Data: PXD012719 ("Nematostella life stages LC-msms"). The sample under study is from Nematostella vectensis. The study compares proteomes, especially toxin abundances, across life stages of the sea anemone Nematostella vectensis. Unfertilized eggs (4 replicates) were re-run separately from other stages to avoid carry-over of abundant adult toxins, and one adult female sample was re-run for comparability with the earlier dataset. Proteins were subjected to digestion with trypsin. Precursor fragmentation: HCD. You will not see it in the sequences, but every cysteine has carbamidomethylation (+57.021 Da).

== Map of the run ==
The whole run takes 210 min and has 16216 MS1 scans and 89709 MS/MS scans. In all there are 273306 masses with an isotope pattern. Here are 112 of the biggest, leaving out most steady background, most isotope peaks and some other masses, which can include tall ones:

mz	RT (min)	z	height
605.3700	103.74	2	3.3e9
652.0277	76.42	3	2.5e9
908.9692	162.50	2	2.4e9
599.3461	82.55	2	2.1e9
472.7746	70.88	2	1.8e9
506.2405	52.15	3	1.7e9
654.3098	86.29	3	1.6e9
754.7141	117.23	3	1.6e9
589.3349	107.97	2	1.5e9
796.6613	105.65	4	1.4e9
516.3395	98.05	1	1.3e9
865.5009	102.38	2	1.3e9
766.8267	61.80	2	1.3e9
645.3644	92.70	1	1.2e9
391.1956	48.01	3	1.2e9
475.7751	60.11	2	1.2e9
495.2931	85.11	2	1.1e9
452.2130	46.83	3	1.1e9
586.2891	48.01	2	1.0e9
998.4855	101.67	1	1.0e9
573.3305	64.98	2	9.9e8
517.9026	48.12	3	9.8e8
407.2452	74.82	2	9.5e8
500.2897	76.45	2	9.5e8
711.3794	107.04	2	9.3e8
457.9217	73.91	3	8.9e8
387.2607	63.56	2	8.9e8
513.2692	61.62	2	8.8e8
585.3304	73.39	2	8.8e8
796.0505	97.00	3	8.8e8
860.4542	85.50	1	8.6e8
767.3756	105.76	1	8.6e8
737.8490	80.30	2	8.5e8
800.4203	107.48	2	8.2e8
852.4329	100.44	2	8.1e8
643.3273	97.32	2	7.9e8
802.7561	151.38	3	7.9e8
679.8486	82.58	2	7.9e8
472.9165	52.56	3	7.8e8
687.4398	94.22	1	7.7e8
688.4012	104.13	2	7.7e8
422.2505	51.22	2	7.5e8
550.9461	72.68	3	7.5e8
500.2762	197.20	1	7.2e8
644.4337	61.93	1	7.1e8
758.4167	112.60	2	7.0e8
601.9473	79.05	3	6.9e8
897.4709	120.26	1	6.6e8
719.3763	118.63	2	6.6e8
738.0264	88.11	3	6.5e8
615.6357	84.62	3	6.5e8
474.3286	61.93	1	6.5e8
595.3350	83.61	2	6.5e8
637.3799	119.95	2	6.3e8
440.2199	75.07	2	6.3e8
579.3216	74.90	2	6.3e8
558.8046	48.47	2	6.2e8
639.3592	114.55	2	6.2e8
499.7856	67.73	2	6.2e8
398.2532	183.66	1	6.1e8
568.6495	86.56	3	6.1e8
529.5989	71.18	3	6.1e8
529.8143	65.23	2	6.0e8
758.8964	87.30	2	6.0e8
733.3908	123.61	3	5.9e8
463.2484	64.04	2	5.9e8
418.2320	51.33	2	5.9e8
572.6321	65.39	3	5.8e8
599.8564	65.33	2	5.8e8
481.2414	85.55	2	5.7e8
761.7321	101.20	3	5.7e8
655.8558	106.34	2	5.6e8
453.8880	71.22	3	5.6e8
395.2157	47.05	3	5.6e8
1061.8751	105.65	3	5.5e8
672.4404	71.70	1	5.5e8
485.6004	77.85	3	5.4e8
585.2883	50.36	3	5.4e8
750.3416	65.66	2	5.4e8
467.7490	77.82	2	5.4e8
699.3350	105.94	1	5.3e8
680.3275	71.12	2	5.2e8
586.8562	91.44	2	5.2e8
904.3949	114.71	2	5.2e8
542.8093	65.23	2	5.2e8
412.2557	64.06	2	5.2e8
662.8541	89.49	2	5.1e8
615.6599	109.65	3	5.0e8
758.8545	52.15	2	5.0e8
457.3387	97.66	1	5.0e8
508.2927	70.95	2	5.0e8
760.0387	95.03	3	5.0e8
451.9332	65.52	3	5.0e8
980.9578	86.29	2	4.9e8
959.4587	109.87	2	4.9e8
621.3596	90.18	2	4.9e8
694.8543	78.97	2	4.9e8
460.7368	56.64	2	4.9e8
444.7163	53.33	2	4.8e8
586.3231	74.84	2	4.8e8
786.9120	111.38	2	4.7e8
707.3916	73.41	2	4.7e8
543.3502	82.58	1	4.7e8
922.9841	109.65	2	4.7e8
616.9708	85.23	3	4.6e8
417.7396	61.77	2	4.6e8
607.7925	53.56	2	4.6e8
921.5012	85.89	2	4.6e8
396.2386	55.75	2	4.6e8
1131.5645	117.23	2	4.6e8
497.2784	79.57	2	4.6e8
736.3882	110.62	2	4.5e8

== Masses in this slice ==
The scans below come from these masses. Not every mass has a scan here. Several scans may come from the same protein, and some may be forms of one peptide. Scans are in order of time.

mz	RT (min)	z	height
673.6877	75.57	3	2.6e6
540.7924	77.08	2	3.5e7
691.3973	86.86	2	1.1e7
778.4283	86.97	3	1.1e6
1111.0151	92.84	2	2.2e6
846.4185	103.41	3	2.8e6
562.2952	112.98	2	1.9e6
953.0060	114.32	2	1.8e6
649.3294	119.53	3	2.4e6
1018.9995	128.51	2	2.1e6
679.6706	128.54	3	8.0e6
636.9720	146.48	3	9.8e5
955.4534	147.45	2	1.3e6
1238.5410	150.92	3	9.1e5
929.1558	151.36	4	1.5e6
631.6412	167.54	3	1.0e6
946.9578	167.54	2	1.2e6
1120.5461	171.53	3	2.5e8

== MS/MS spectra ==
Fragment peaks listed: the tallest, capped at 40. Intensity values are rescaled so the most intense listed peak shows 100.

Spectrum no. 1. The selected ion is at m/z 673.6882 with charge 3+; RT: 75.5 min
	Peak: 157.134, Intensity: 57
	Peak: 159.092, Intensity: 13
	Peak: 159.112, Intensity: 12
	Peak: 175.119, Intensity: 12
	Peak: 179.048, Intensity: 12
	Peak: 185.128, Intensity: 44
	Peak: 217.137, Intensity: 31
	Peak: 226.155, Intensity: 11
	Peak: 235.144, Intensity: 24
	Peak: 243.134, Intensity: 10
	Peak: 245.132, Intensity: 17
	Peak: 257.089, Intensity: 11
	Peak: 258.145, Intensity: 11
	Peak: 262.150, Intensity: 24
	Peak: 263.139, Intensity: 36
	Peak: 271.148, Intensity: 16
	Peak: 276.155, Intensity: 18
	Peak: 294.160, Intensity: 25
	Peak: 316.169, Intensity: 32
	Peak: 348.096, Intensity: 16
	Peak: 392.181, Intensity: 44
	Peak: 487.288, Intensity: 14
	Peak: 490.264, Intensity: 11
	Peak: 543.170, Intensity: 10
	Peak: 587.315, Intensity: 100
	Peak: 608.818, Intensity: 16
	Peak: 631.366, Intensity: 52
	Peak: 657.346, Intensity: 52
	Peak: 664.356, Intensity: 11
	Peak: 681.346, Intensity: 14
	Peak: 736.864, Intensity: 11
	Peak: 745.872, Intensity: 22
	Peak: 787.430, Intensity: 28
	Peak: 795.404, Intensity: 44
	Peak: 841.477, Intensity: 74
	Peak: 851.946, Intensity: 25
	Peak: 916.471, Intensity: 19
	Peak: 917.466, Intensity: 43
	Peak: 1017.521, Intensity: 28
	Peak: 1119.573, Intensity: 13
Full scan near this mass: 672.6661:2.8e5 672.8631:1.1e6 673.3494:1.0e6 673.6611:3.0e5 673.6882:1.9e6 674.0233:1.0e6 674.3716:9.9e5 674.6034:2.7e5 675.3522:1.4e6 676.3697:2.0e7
Call: AIMIVESEKTESLPVESR via the M+1 peak
Match probability: 0.99
Source protein: Thymidine phosphorylase (NEMVEDRAFT_v1g241446, A7RXX2)
Peak assignments:
ion	m/z
y1+	175.119
y2+	262.150
y4+	490.264
y5+	587.315
y5++	294.160
y7+	787.430
y8+	916.471
y9+	1017.521
y12++	681.346
y13++	745.872
y14++	795.404
y15++	851.946
y16++	917.466
b2+	185.128
b3+	316.169
y13-H2O++	736.864
a2+	157.134
internal-IM-CO	217.137
internal-IM	245.132
internal-EK	258.145

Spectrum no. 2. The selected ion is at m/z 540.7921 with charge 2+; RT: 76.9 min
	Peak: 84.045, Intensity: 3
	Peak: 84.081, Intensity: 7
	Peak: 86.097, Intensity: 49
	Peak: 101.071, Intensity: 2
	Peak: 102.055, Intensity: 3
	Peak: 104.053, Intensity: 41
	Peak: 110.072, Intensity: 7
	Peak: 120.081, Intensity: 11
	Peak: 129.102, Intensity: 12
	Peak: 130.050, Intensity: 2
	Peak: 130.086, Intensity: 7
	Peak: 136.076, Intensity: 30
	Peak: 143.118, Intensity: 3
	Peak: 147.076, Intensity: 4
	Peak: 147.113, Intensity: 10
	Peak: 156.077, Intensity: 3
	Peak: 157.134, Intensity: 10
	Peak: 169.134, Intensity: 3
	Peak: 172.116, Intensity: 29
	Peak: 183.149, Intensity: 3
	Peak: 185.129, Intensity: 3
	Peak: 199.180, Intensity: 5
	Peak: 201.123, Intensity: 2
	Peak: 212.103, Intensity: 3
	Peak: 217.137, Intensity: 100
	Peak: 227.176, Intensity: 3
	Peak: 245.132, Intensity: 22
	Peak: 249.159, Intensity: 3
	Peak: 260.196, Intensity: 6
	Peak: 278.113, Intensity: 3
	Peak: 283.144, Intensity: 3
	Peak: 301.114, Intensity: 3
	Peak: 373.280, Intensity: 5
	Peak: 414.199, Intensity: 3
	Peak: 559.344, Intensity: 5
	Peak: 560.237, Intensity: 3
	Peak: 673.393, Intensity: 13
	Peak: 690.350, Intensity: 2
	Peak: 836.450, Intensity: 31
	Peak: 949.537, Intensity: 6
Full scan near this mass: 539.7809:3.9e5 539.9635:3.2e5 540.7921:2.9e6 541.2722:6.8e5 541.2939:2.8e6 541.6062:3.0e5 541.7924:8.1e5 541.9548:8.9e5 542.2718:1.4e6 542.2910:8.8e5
Call: MLYNGELLK
Match probability: 0.99
Source protein: Acid phosphatase (NEMVEDRAFT_v1g239170, A7RLP2)
Peak assignments:
ion	m/z
y1+	147.113
y2+	260.196
y3+	373.280
y5+	559.344
y6+	673.393
y7+	836.450
y8+	949.537
b2+	245.132
y1-H2O+	129.102
y1-NH3+	130.086
a2+	217.137
internal-LL-CO	199.180
internal-LL	227.176
internal-YN	278.113
internal-NGE	301.114
internal-NGEL	414.199
Imm-E-H2O	84.045
Imm-K-NH3	84.081
Imm-L/I	86.097
Imm-E	102.055
Imm-M	104.053
Imm-Y	136.076

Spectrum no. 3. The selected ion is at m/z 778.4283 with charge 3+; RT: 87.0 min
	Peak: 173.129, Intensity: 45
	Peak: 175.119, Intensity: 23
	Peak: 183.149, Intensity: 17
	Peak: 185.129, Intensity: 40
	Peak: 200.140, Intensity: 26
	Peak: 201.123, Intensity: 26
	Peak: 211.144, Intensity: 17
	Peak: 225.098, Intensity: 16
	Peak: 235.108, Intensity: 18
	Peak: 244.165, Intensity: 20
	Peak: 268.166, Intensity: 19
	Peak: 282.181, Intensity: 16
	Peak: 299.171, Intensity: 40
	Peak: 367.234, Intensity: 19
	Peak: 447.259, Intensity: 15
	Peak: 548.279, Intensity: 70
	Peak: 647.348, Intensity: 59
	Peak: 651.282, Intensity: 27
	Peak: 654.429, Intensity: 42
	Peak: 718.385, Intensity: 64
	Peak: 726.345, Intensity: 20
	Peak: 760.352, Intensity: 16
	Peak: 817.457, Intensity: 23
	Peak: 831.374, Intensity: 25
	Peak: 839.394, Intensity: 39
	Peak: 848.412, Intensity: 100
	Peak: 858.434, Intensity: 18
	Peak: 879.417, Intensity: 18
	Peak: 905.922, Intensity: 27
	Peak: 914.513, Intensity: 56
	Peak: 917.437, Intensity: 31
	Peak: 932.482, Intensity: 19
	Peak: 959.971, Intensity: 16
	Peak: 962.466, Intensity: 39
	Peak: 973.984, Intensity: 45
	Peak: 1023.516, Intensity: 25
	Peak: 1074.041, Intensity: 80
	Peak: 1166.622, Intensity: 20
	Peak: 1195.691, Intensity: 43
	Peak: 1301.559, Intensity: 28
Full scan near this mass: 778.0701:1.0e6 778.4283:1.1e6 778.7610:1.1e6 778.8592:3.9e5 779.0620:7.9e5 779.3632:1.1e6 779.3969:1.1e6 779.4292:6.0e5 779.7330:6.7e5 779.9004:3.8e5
Call: HSTGGVGDKVSLPLAPALAVCGVK
Match probability: 0.60
Source protein: Thymidine phosphorylase (NEMVEDRAFT_v1g241446, A7RXX2), if the peptide is right
Peak assignments:
ion	m/z
y8+	817.457
y9+	914.513
y12+	1195.691
b2+	225.098
b9+	839.394

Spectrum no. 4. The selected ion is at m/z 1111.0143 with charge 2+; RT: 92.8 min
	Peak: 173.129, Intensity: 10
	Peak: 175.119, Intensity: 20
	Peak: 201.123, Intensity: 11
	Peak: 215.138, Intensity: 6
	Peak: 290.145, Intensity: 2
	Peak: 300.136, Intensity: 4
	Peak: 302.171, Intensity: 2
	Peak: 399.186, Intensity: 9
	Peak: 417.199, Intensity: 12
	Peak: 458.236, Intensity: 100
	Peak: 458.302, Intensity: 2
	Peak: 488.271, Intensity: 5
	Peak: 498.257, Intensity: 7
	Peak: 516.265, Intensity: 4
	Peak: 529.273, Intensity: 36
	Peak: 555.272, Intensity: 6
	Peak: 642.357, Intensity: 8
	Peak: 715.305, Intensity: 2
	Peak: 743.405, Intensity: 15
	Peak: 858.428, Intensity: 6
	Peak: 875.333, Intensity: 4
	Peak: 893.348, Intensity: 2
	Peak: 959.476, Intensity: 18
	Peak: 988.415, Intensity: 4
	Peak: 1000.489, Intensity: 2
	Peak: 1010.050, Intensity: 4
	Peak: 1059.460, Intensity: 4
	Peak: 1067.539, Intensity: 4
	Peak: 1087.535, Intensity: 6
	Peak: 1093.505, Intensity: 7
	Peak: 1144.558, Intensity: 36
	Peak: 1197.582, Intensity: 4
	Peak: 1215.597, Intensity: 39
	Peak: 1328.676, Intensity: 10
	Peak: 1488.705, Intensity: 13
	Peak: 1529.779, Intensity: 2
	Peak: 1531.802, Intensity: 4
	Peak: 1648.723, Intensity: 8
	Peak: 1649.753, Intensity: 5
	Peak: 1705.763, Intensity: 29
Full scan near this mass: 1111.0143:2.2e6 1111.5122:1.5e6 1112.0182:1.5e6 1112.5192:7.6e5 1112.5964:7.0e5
Call: SLTDVGCCIAGQTDTLAPADR
Match probability: 0.99
Source protein: Thymidine phosphorylase (NEMVEDRAFT_v1g241446, A7RXX2)
Peak assignments:
ion	m/z
y1+	175.119
y2+	290.145
y4+	458.236
y5+	529.273
y6+	642.357
y7+	743.405
y8+	858.428
y9+	959.476
y10+	1087.535
y11+	1144.558
y12+	1215.597
y13+	1328.676
y14+	1488.705
y15+	1648.723
y16+	1705.763
b2+	201.123
b3+	302.171
b4+	417.199
b5+	516.265
b8+	893.348
y12-H2O+	1197.582
b4-H2O+	399.186
b5-H2O+	498.257
b6-H2O+	555.272
b7-H2O+	715.305
b8-H2O+	875.333
b9-H2O+	988.415
b10-H2O+	1059.460
a2+	173.129
a5+	488.271
internal-LT	215.138

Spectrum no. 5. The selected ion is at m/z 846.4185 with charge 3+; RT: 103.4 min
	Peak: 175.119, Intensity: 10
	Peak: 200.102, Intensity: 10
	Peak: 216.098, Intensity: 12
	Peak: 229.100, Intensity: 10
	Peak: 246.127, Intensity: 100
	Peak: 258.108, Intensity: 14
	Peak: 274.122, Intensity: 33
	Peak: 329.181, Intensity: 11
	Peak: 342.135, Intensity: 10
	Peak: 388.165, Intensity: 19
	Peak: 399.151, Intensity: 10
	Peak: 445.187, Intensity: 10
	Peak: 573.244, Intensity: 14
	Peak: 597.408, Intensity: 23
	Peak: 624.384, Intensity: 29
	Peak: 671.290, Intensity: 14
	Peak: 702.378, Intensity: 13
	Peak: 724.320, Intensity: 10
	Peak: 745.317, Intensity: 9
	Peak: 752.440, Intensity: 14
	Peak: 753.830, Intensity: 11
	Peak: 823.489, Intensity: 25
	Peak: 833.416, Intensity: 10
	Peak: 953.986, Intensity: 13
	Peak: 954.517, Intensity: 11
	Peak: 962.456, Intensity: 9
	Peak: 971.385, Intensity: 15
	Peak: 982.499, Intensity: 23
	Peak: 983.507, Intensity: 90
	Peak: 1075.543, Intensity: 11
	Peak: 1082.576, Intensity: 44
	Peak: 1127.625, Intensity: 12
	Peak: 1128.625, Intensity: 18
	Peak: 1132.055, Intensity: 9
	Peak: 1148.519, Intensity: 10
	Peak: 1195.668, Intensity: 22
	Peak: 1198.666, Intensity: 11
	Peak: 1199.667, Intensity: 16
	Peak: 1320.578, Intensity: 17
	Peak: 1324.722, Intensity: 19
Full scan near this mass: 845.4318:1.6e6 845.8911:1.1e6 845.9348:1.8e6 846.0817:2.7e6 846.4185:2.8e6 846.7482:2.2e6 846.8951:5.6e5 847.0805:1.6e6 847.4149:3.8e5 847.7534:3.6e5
Call: CLNGQGPEDLQELVCAQGGHLLK via the M+1 peak
Match probability: 0.99
Source protein: Thymidine phosphorylase (NEMVEDRAFT_v1g241446, A7RXX2)
Peak assignments:
ion	m/z
y6+	624.384
y7+	752.440
y8+	823.489
y9+	983.507
y10+	1082.576
y11+	1195.668
y17++	953.986
y18++	982.499
y21++	1132.055
b2+	274.122
b3+	388.165
b4+	445.187
b5+	573.244
b9+	971.385
a2+	246.127
internal-AQ	200.102
internal-QE	258.108
internal-GPED	399.151

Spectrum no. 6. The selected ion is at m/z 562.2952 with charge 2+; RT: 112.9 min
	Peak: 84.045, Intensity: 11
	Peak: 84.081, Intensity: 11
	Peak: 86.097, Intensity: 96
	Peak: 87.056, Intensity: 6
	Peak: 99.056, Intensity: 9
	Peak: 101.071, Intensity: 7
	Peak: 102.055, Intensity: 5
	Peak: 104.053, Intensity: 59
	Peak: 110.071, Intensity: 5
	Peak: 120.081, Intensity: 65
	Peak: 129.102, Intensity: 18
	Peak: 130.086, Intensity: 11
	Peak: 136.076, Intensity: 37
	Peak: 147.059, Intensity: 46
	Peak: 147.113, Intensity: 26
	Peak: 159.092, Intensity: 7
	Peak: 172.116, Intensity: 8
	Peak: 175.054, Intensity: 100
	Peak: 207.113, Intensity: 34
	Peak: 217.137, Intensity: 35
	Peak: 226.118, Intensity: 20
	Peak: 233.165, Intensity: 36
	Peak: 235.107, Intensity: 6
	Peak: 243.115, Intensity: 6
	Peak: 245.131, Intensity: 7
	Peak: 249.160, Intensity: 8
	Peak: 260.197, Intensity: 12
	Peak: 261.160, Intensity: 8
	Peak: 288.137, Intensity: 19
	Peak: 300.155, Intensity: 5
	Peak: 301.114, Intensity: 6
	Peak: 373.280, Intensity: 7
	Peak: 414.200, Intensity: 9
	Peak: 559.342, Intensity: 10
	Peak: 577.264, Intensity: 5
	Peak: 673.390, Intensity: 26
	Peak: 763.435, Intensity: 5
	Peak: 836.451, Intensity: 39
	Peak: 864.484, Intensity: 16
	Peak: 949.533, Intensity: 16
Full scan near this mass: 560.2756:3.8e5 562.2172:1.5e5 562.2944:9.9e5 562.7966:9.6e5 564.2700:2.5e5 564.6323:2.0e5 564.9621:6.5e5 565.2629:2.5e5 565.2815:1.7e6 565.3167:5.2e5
Compared with scan 2, the neutral mass is about 43.01 Da heavier. Shared peaks include that scan's y1+, y2+, y3+, y5+, y6+, y7+ and y8+. Moved by the same mass: that scan's b2+ to 288.137.
Call: (+43.01)-MLYNGELLK
Match probability: 0.90
Source protein: Acid phosphatase (NEMVEDRAFT_v1g239170, A7RLP2)
Peak assignments:
ion	m/z
y1+	147.113
y2+	260.197
y3+	373.280
y5+	559.342
y6+	673.390
y7+	836.451
y8+	949.533
b1+	175.054
b2+	288.137
y1-H2O+	129.102
y1-NH3+	130.086
a1+	147.059
internal-GEL	300.155
internal-NGE	301.114
internal-NGEL	414.200
Imm-E-H2O	84.045
Imm-K-NH3	84.081
Imm-L/I	86.097
Imm-N	87.056
Imm-E	102.055
Imm-M	104.053
Imm-Y	136.076

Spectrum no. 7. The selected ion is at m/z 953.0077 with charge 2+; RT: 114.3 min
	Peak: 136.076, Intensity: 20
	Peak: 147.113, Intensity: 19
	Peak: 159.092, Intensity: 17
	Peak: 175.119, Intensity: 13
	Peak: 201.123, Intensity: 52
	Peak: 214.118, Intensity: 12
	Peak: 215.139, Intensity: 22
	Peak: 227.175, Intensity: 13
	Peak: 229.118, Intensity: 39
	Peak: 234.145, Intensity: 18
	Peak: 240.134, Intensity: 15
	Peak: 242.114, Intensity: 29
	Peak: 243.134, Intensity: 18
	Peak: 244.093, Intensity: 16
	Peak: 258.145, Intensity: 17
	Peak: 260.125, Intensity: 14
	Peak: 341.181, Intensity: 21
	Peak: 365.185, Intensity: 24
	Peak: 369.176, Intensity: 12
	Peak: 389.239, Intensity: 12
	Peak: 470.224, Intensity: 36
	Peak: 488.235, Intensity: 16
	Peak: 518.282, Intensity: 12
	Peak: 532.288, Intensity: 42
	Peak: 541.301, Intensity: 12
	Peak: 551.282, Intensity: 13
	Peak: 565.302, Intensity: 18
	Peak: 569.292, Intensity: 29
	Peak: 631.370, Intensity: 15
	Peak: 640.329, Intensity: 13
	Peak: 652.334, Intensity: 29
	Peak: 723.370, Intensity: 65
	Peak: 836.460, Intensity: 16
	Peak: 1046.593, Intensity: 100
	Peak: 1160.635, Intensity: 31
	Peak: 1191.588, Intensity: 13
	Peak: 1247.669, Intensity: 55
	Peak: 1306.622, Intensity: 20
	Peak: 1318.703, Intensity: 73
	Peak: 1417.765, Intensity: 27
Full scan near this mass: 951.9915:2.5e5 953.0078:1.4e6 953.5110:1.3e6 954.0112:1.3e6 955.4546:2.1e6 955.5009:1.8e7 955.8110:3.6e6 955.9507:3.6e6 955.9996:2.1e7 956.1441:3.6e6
Call: DITGTVASNPLIASSIMSK
Match probability: 0.99
Source protein: Thymidine phosphorylase (NEMVEDRAFT_v1g241446, A7RXX2)
Peak assignments:
ion	m/z
y1+	147.113
y2+	234.145
y3+	365.185
y5+	565.302
y6+	652.334
y7+	723.370
y8+	836.460
y10+	1046.593
y11+	1160.635
y12+	1247.669
y13+	1318.703
y14+	1417.765
b2+	229.118
b5+	488.235
b4-H2O+	369.176
b5-H2O+	470.224
b6-H2O+	569.292
b7-H2O+	640.329
a2+	201.123
internal-IT	215.139
internal-LI	227.175
internal-GTV-H2O	240.134
internal-TGT-H2O	242.114
internal-GTV	258.145
internal-TGT	260.125

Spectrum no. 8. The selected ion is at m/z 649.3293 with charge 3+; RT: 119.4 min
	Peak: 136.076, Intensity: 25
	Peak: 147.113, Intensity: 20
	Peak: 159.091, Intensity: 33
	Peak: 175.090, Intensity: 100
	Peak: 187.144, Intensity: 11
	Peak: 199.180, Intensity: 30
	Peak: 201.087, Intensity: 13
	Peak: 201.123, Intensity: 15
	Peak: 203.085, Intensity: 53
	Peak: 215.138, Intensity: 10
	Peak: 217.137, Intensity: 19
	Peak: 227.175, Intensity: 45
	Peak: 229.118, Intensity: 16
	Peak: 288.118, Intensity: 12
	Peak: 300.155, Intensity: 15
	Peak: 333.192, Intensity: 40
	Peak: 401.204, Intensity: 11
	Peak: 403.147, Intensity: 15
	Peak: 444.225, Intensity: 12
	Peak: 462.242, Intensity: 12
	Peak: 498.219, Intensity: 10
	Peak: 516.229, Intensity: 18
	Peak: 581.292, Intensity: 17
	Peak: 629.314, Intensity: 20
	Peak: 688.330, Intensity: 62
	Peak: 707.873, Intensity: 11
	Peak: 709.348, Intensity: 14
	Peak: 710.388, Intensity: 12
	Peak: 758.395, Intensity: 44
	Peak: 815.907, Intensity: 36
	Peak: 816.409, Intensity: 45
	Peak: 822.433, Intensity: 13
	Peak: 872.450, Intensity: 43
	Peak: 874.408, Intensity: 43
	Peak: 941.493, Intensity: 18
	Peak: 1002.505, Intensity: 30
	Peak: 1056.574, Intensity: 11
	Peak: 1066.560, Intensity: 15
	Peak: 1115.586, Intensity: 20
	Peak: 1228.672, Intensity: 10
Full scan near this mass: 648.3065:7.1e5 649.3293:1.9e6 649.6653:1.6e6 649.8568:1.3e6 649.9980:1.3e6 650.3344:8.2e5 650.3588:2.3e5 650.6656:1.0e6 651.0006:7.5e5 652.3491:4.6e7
Call: AMIDTGELLKWPEEWK
Match probability: 0.99
Source protein: Thymidine phosphorylase (NEMVEDRAFT_v1g241446, A7RXX2)
Peak assignments:
ion	m/z
y1+	147.113
y2+	333.192
y5+	688.330
y6+	874.408
y7+	1002.505
y8+	1115.586
y9+	1228.672
y11++	707.873
y12++	758.395
y13++	815.907
y14++	872.450
b2+	203.085
y3-H2O+	444.225
a2+	175.090
internal-LL-CO	199.180
internal-ID-CO	201.123
internal-LL	227.175
internal-ID	229.118
internal-TGE	288.118
internal-GEL	300.155
internal-TGEL	401.204
internal-DTGE	403.147
Imm-W	159.091
y13++ iso1	816.409

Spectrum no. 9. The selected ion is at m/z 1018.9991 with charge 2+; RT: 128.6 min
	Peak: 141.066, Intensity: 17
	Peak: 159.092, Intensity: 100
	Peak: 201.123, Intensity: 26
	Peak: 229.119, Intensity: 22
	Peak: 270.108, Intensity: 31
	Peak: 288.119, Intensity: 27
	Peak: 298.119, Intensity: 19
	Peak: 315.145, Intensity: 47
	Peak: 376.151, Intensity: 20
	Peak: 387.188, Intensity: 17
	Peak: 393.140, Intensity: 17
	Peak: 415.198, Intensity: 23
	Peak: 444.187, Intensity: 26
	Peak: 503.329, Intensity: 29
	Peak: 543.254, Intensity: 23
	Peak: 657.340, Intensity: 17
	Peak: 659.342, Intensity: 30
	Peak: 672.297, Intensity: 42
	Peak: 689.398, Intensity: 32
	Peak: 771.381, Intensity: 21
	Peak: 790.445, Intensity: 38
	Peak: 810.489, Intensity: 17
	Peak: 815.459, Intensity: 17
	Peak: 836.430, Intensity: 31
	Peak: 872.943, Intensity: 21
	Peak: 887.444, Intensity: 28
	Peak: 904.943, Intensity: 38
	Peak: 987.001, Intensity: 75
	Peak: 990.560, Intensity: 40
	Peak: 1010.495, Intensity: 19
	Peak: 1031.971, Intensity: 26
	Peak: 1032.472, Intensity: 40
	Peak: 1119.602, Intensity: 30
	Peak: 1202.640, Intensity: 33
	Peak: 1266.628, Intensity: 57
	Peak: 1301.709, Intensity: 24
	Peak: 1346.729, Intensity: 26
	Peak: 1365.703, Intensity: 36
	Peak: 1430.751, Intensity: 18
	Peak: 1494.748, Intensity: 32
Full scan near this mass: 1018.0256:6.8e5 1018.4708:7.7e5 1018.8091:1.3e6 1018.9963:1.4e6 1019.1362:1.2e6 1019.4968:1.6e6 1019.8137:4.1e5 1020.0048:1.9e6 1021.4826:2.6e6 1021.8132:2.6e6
Call: DIWQEVM(+15.99)ESLTGESLRK
Match probability: 0.99
Source protein: Acid phosphatase (NEMVEDRAFT_v1g239170, A7RLP2)
Peak assignments:
ion	m/z
y4+	503.329
y6+	689.398
y7+	790.445
y9+	990.560
y10+	1119.602
y11+	1266.628
y12+	1365.703
y13+	1494.748
y15++	904.943
b2+	229.119
b3+	415.198
b4+	543.254
b5+	672.297
b6+	771.381
y11-CH4SO+	1202.640
y12-CH4SO+	1301.709
y13-CH4SO+	1430.751
y15-CH4SO++	872.943
a2+	201.123
precursor-CH4SO++	987.001
precursor-NH3++	1010.495
internal-TGE-H2O	270.108
internal-TGE	288.119
internal-WQ	315.145
internal-EVM(+15.99)	376.151
internal-GESL	387.188
internal-WQE	444.187
Imm-W	159.092

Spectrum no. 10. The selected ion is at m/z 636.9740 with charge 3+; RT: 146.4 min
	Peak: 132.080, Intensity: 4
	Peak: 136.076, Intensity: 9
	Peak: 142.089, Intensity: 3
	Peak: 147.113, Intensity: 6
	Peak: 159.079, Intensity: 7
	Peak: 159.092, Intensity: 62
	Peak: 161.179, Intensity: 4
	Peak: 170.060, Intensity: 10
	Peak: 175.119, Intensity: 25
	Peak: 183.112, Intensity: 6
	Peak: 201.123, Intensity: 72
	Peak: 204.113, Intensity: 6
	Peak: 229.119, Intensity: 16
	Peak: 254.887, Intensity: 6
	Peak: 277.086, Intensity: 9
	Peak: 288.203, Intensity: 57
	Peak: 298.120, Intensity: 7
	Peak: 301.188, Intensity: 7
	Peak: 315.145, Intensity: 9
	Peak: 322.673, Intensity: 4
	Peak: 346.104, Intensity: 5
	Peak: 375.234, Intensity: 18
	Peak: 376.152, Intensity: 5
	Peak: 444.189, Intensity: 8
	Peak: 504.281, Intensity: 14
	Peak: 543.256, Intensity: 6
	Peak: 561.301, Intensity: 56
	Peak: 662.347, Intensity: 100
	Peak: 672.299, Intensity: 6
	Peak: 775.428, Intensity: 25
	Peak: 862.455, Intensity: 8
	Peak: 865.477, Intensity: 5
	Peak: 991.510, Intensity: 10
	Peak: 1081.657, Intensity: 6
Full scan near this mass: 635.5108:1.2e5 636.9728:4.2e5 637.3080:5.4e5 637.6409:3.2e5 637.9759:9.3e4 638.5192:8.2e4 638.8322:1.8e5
Compared with scan 9, this peptide measures about 128.08 Da lighter. Shared peaks include that scan's b2+, b4+ and b5+. Moved by the same mass: scan 9's y6+ to 561.301 (y5+ here), y7+ to 662.347 (y6+ here), y10+ to 991.510 (y9+ here).
Call: DIWQEVM(+15.99)ESLTGESLR
Match probability: 0.99
Source protein: Acid phosphatase (NEMVEDRAFT_v1g239170, A7RLP2)
Peak assignments:
ion	m/z
y1+	175.119
y2+	288.203
y3+	375.234
y4+	504.281
y5+	561.301
y6+	662.347
y7+	775.428
y8+	862.455
y9+	991.510
b2+	229.119
b4+	543.256
b5+	672.299
y6-H2O++	322.673
a2+	201.123
internal-M(+15.99)E	277.086
internal-WQ	315.145
internal-EVM(+15.99)	376.152
internal-WQE	444.189
Imm-W	159.092

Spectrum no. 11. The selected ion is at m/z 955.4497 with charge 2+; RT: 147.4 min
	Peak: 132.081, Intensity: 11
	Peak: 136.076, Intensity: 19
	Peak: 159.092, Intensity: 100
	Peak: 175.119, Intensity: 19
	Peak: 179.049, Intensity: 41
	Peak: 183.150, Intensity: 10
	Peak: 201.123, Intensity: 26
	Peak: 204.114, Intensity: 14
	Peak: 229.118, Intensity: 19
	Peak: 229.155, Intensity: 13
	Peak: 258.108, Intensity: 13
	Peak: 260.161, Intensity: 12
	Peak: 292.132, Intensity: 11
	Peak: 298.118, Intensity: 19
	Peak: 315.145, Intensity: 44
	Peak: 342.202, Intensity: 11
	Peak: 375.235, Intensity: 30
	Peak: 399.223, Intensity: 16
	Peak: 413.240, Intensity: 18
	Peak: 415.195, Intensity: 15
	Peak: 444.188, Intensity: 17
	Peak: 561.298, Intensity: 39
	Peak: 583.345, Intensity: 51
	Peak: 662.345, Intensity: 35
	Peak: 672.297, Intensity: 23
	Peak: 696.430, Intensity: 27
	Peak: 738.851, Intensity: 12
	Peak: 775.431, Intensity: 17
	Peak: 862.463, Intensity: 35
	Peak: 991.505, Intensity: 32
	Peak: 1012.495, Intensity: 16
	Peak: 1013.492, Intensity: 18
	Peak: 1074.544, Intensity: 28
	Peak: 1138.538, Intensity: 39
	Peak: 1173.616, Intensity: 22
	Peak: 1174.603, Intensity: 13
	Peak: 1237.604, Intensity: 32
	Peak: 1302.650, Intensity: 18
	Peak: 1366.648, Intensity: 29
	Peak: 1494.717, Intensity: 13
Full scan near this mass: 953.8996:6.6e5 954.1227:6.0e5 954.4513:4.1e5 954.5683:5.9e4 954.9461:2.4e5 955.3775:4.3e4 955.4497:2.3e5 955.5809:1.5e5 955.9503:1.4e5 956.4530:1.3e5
Call: DIWQEVM(+15.99)ESLTGESLR via the M+1 peak
Match probability: 0.90
Source protein: Acid phosphatase (NEMVEDRAFT_v1g239170, A7RLP2)
Peak assignments:
ion	m/z
y1+	175.119
y3+	375.235
y5+	561.298
y6+	662.345
y7+	775.431
y8+	862.463
y9+	991.505
y10+	1138.538
y11+	1237.604
y12+	1366.648
y13+	1494.717
b2+	229.118
b3+	415.195
b5+	672.297
y10-CH4SO+	1074.544
y11-CH4SO+	1173.616
y12-CH4SO+	1302.650
y13-H2O++	738.851
a2+	201.123
internal-QE	258.108
internal-WQ	315.145
internal-WQE	444.188
Imm-W	159.092

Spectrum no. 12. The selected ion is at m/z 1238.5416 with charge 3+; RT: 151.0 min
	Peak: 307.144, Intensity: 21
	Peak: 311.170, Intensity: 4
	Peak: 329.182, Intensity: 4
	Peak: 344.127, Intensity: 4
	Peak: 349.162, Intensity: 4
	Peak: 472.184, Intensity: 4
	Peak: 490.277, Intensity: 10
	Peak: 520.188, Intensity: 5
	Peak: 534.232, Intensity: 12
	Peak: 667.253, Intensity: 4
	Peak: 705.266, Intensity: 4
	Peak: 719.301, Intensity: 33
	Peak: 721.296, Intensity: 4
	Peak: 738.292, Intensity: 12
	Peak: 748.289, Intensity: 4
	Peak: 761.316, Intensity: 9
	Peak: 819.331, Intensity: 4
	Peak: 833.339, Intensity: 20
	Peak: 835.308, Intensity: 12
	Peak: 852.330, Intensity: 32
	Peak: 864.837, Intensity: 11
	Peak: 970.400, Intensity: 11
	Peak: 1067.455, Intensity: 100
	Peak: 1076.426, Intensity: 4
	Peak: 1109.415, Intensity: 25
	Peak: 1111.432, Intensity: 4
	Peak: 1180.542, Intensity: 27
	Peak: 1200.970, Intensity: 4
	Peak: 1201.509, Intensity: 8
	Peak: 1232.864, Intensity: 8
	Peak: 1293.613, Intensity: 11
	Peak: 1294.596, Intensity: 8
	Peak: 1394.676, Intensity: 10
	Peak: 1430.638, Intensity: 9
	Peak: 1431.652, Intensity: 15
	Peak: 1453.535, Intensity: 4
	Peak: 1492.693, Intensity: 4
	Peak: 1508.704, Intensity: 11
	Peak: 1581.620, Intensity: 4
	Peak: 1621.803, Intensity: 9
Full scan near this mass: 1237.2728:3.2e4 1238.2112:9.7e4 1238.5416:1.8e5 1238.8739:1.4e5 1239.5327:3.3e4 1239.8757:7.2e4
Call: FPFCDANPCPM(+15.99)DQFEAYVNTIIPHNPAEDCK
Match probability: 0.90
Source protein: Acid phosphatase (NEMVEDRAFT_v1g239170, A7RLP2)
Peak assignments:
ion	m/z
y2+	307.144
y6+	719.301
y7+	833.339
y8+	970.400
y9+	1067.455
y9++	534.232
y10+	1180.542
y11+	1293.613
y12+	1394.676
y13+	1508.704
b5+	667.253
b6+	738.292
b7+	852.330
b9+	1109.415
b7-NH3+	835.308
precursor-NH3+++	1232.864
internal-NTI-H2O	311.170
internal-NTI	329.182
internal-PHN	349.162
internal-PFCD	520.188
internal-PFCDAN	705.266

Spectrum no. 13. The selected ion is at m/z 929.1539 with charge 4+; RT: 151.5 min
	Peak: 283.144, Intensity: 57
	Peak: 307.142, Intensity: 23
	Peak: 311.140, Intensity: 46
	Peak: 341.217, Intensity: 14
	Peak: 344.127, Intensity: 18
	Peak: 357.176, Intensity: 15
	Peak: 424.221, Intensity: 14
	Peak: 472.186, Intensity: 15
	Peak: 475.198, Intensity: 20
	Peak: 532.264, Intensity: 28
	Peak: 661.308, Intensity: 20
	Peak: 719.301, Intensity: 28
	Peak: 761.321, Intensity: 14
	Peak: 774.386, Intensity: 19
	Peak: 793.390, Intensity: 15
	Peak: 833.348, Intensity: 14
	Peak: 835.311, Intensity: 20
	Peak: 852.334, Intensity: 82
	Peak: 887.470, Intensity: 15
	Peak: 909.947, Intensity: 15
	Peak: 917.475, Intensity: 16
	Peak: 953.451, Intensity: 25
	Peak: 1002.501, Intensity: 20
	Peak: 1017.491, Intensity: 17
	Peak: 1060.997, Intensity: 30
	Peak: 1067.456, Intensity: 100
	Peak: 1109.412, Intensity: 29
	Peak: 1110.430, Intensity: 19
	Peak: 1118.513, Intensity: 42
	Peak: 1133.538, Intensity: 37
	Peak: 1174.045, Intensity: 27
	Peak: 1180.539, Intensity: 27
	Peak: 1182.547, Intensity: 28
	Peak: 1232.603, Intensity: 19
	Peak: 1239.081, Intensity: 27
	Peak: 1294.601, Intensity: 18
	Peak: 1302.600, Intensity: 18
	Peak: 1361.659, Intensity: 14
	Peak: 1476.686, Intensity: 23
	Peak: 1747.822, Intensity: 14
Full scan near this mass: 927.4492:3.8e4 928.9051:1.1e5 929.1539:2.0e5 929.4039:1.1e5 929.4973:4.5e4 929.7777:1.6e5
The same neutral mass as scan 12, at another charge and at about the same time. The peaks in common include scan 12's b7+, b9+, y2+, y6+, y7+, y9+ and y10+.
Call: FPFCDANPCPM(+15.99)DQFEAYVNTIIPHNPAEDCK
Match probability: 0.60
Source protein: Acid phosphatase (NEMVEDRAFT_v1g239170, A7RLP2), if the peptide is right
Peak assignments:
ion	m/z
y2+	307.142
y6+	719.301
y7+	833.348
y9+	1067.456
y10+	1180.539
b7+	852.334
b9+	1109.412
b7-NH3+	835.311

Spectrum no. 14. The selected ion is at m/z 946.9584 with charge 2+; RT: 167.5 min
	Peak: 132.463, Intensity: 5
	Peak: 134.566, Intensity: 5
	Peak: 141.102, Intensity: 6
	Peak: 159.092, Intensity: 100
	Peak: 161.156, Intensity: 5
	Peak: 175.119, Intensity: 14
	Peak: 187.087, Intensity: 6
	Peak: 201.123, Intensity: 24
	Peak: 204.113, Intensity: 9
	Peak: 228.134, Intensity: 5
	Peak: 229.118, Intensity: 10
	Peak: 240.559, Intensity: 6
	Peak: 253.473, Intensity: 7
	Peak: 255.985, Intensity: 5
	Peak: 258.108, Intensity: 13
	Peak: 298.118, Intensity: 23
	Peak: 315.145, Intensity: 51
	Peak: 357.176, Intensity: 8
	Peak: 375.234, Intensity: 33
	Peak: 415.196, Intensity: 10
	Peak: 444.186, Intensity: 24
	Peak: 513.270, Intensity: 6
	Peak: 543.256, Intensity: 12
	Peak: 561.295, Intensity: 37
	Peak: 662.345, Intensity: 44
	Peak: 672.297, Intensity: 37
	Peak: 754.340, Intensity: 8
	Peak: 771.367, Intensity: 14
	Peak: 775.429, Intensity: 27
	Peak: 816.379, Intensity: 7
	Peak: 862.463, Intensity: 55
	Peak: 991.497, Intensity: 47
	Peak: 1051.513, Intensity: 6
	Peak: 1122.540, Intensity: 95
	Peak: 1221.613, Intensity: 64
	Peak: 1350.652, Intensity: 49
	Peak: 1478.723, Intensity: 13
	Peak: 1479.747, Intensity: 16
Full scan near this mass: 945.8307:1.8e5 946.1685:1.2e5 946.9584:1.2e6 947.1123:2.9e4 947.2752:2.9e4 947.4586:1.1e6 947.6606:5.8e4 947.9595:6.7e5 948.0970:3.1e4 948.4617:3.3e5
Relative to scan 10, this peptide measures about 16.00 Da lighter. Recurring here: that scan's b5+, y1+, y3+, y5+, y6+, y7+, y8+ and y9+.
Call: DIWQEVMESLTGESLR
Match probability: 0.99
Source protein: Acid phosphatase (NEMVEDRAFT_v1g239170, A7RLP2)
Peak assignments:
ion	m/z
y1+	175.119
y3+	375.234
y5+	561.295
y6+	662.345
y7+	775.429
y8+	862.463
y9+	991.497
y10+	1122.540
y11+	1221.613
y12+	1350.652
y13+	1478.723
b2+	229.118
b3+	415.196
b4+	543.256
b5+	672.297
b6+	771.367
b6-NH3+	754.340
a2+	201.123
internal-QE	258.108
internal-WQ	315.145
internal-QEV	357.176
internal-WQE	444.186
Imm-W	159.092

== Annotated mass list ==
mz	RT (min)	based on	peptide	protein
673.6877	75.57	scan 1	AIMIVESEKTESLPVESR via the M+1 peak	Thymidine phosphorylase (A7RXX2)
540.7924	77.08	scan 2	MLYNGELLK	Acid phosphatase (A7RLP2)
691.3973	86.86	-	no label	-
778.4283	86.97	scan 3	HSTGGVGDKVSLPLAPALAVCGVK (uncertain)	Thymidine phosphorylase (A7RXX2), if the peptide is right
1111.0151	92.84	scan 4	SLTDVGCCIAGQTDTLAPADR	Thymidine phosphorylase (A7RXX2)
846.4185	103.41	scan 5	CLNGQGPEDLQELVCAQGGHLLK via the M+1 peak	Thymidine phosphorylase (A7RXX2)
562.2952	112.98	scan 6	(+43.01)-MLYNGELLK	Acid phosphatase (A7RLP2)
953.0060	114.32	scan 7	DITGTVASNPLIASSIMSK	Thymidine phosphorylase (A7RXX2)
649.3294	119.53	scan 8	AMIDTGELLKWPEEWK	Thymidine phosphorylase (A7RXX2)
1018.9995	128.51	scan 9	DIWQEVM(+15.99)ESLTGESLRK	Acid phosphatase (A7RLP2)
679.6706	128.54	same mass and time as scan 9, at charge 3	DIWQEVM(+15.99)ESLTGESLRK	Acid phosphatase (A7RLP2)
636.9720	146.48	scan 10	DIWQEVM(+15.99)ESLTGESLR	Acid phosphatase (A7RLP2)
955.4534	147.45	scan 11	DIWQEVM(+15.99)ESLTGESLR via the M+1 peak	Acid phosphatase (A7RLP2)
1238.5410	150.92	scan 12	FPFCDANPCPM(+15.99)DQFEAYVNTIIPHNPAEDCK	Acid phosphatase (A7RLP2)
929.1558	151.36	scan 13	FPFCDANPCPM(+15.99)DQFEAYVNTIIPHNPAEDCK (uncertain)	Acid phosphatase (A7RLP2), if the peptide is right
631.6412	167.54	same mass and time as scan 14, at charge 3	DIWQEVMESLTGESLR	Acid phosphatase (A7RLP2)
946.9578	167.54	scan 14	DIWQEVMESLTGESLR	Acid phosphatase (A7RLP2)
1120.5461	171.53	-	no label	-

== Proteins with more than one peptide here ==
- Scans 1, 4, 5, 7 and 8: 5 peptides of Thymidine phosphorylase (NEMVEDRAFT_v1g241446, A7RXX2). These scans cover residues 64-79, 146-166, 173-191, 264-286 and 427-444 of its 463 residues. Scan 3 may belong here too.
- Scans 2, 6, 9, 10, 11, 12 and 14: 4 peptides of Acid phosphatase (NEMVEDRAFT_v1g239170, A7RLP2). These scans cover residues 331-347 and 401-440 of its 460 residues. Scan 13 may belong here too.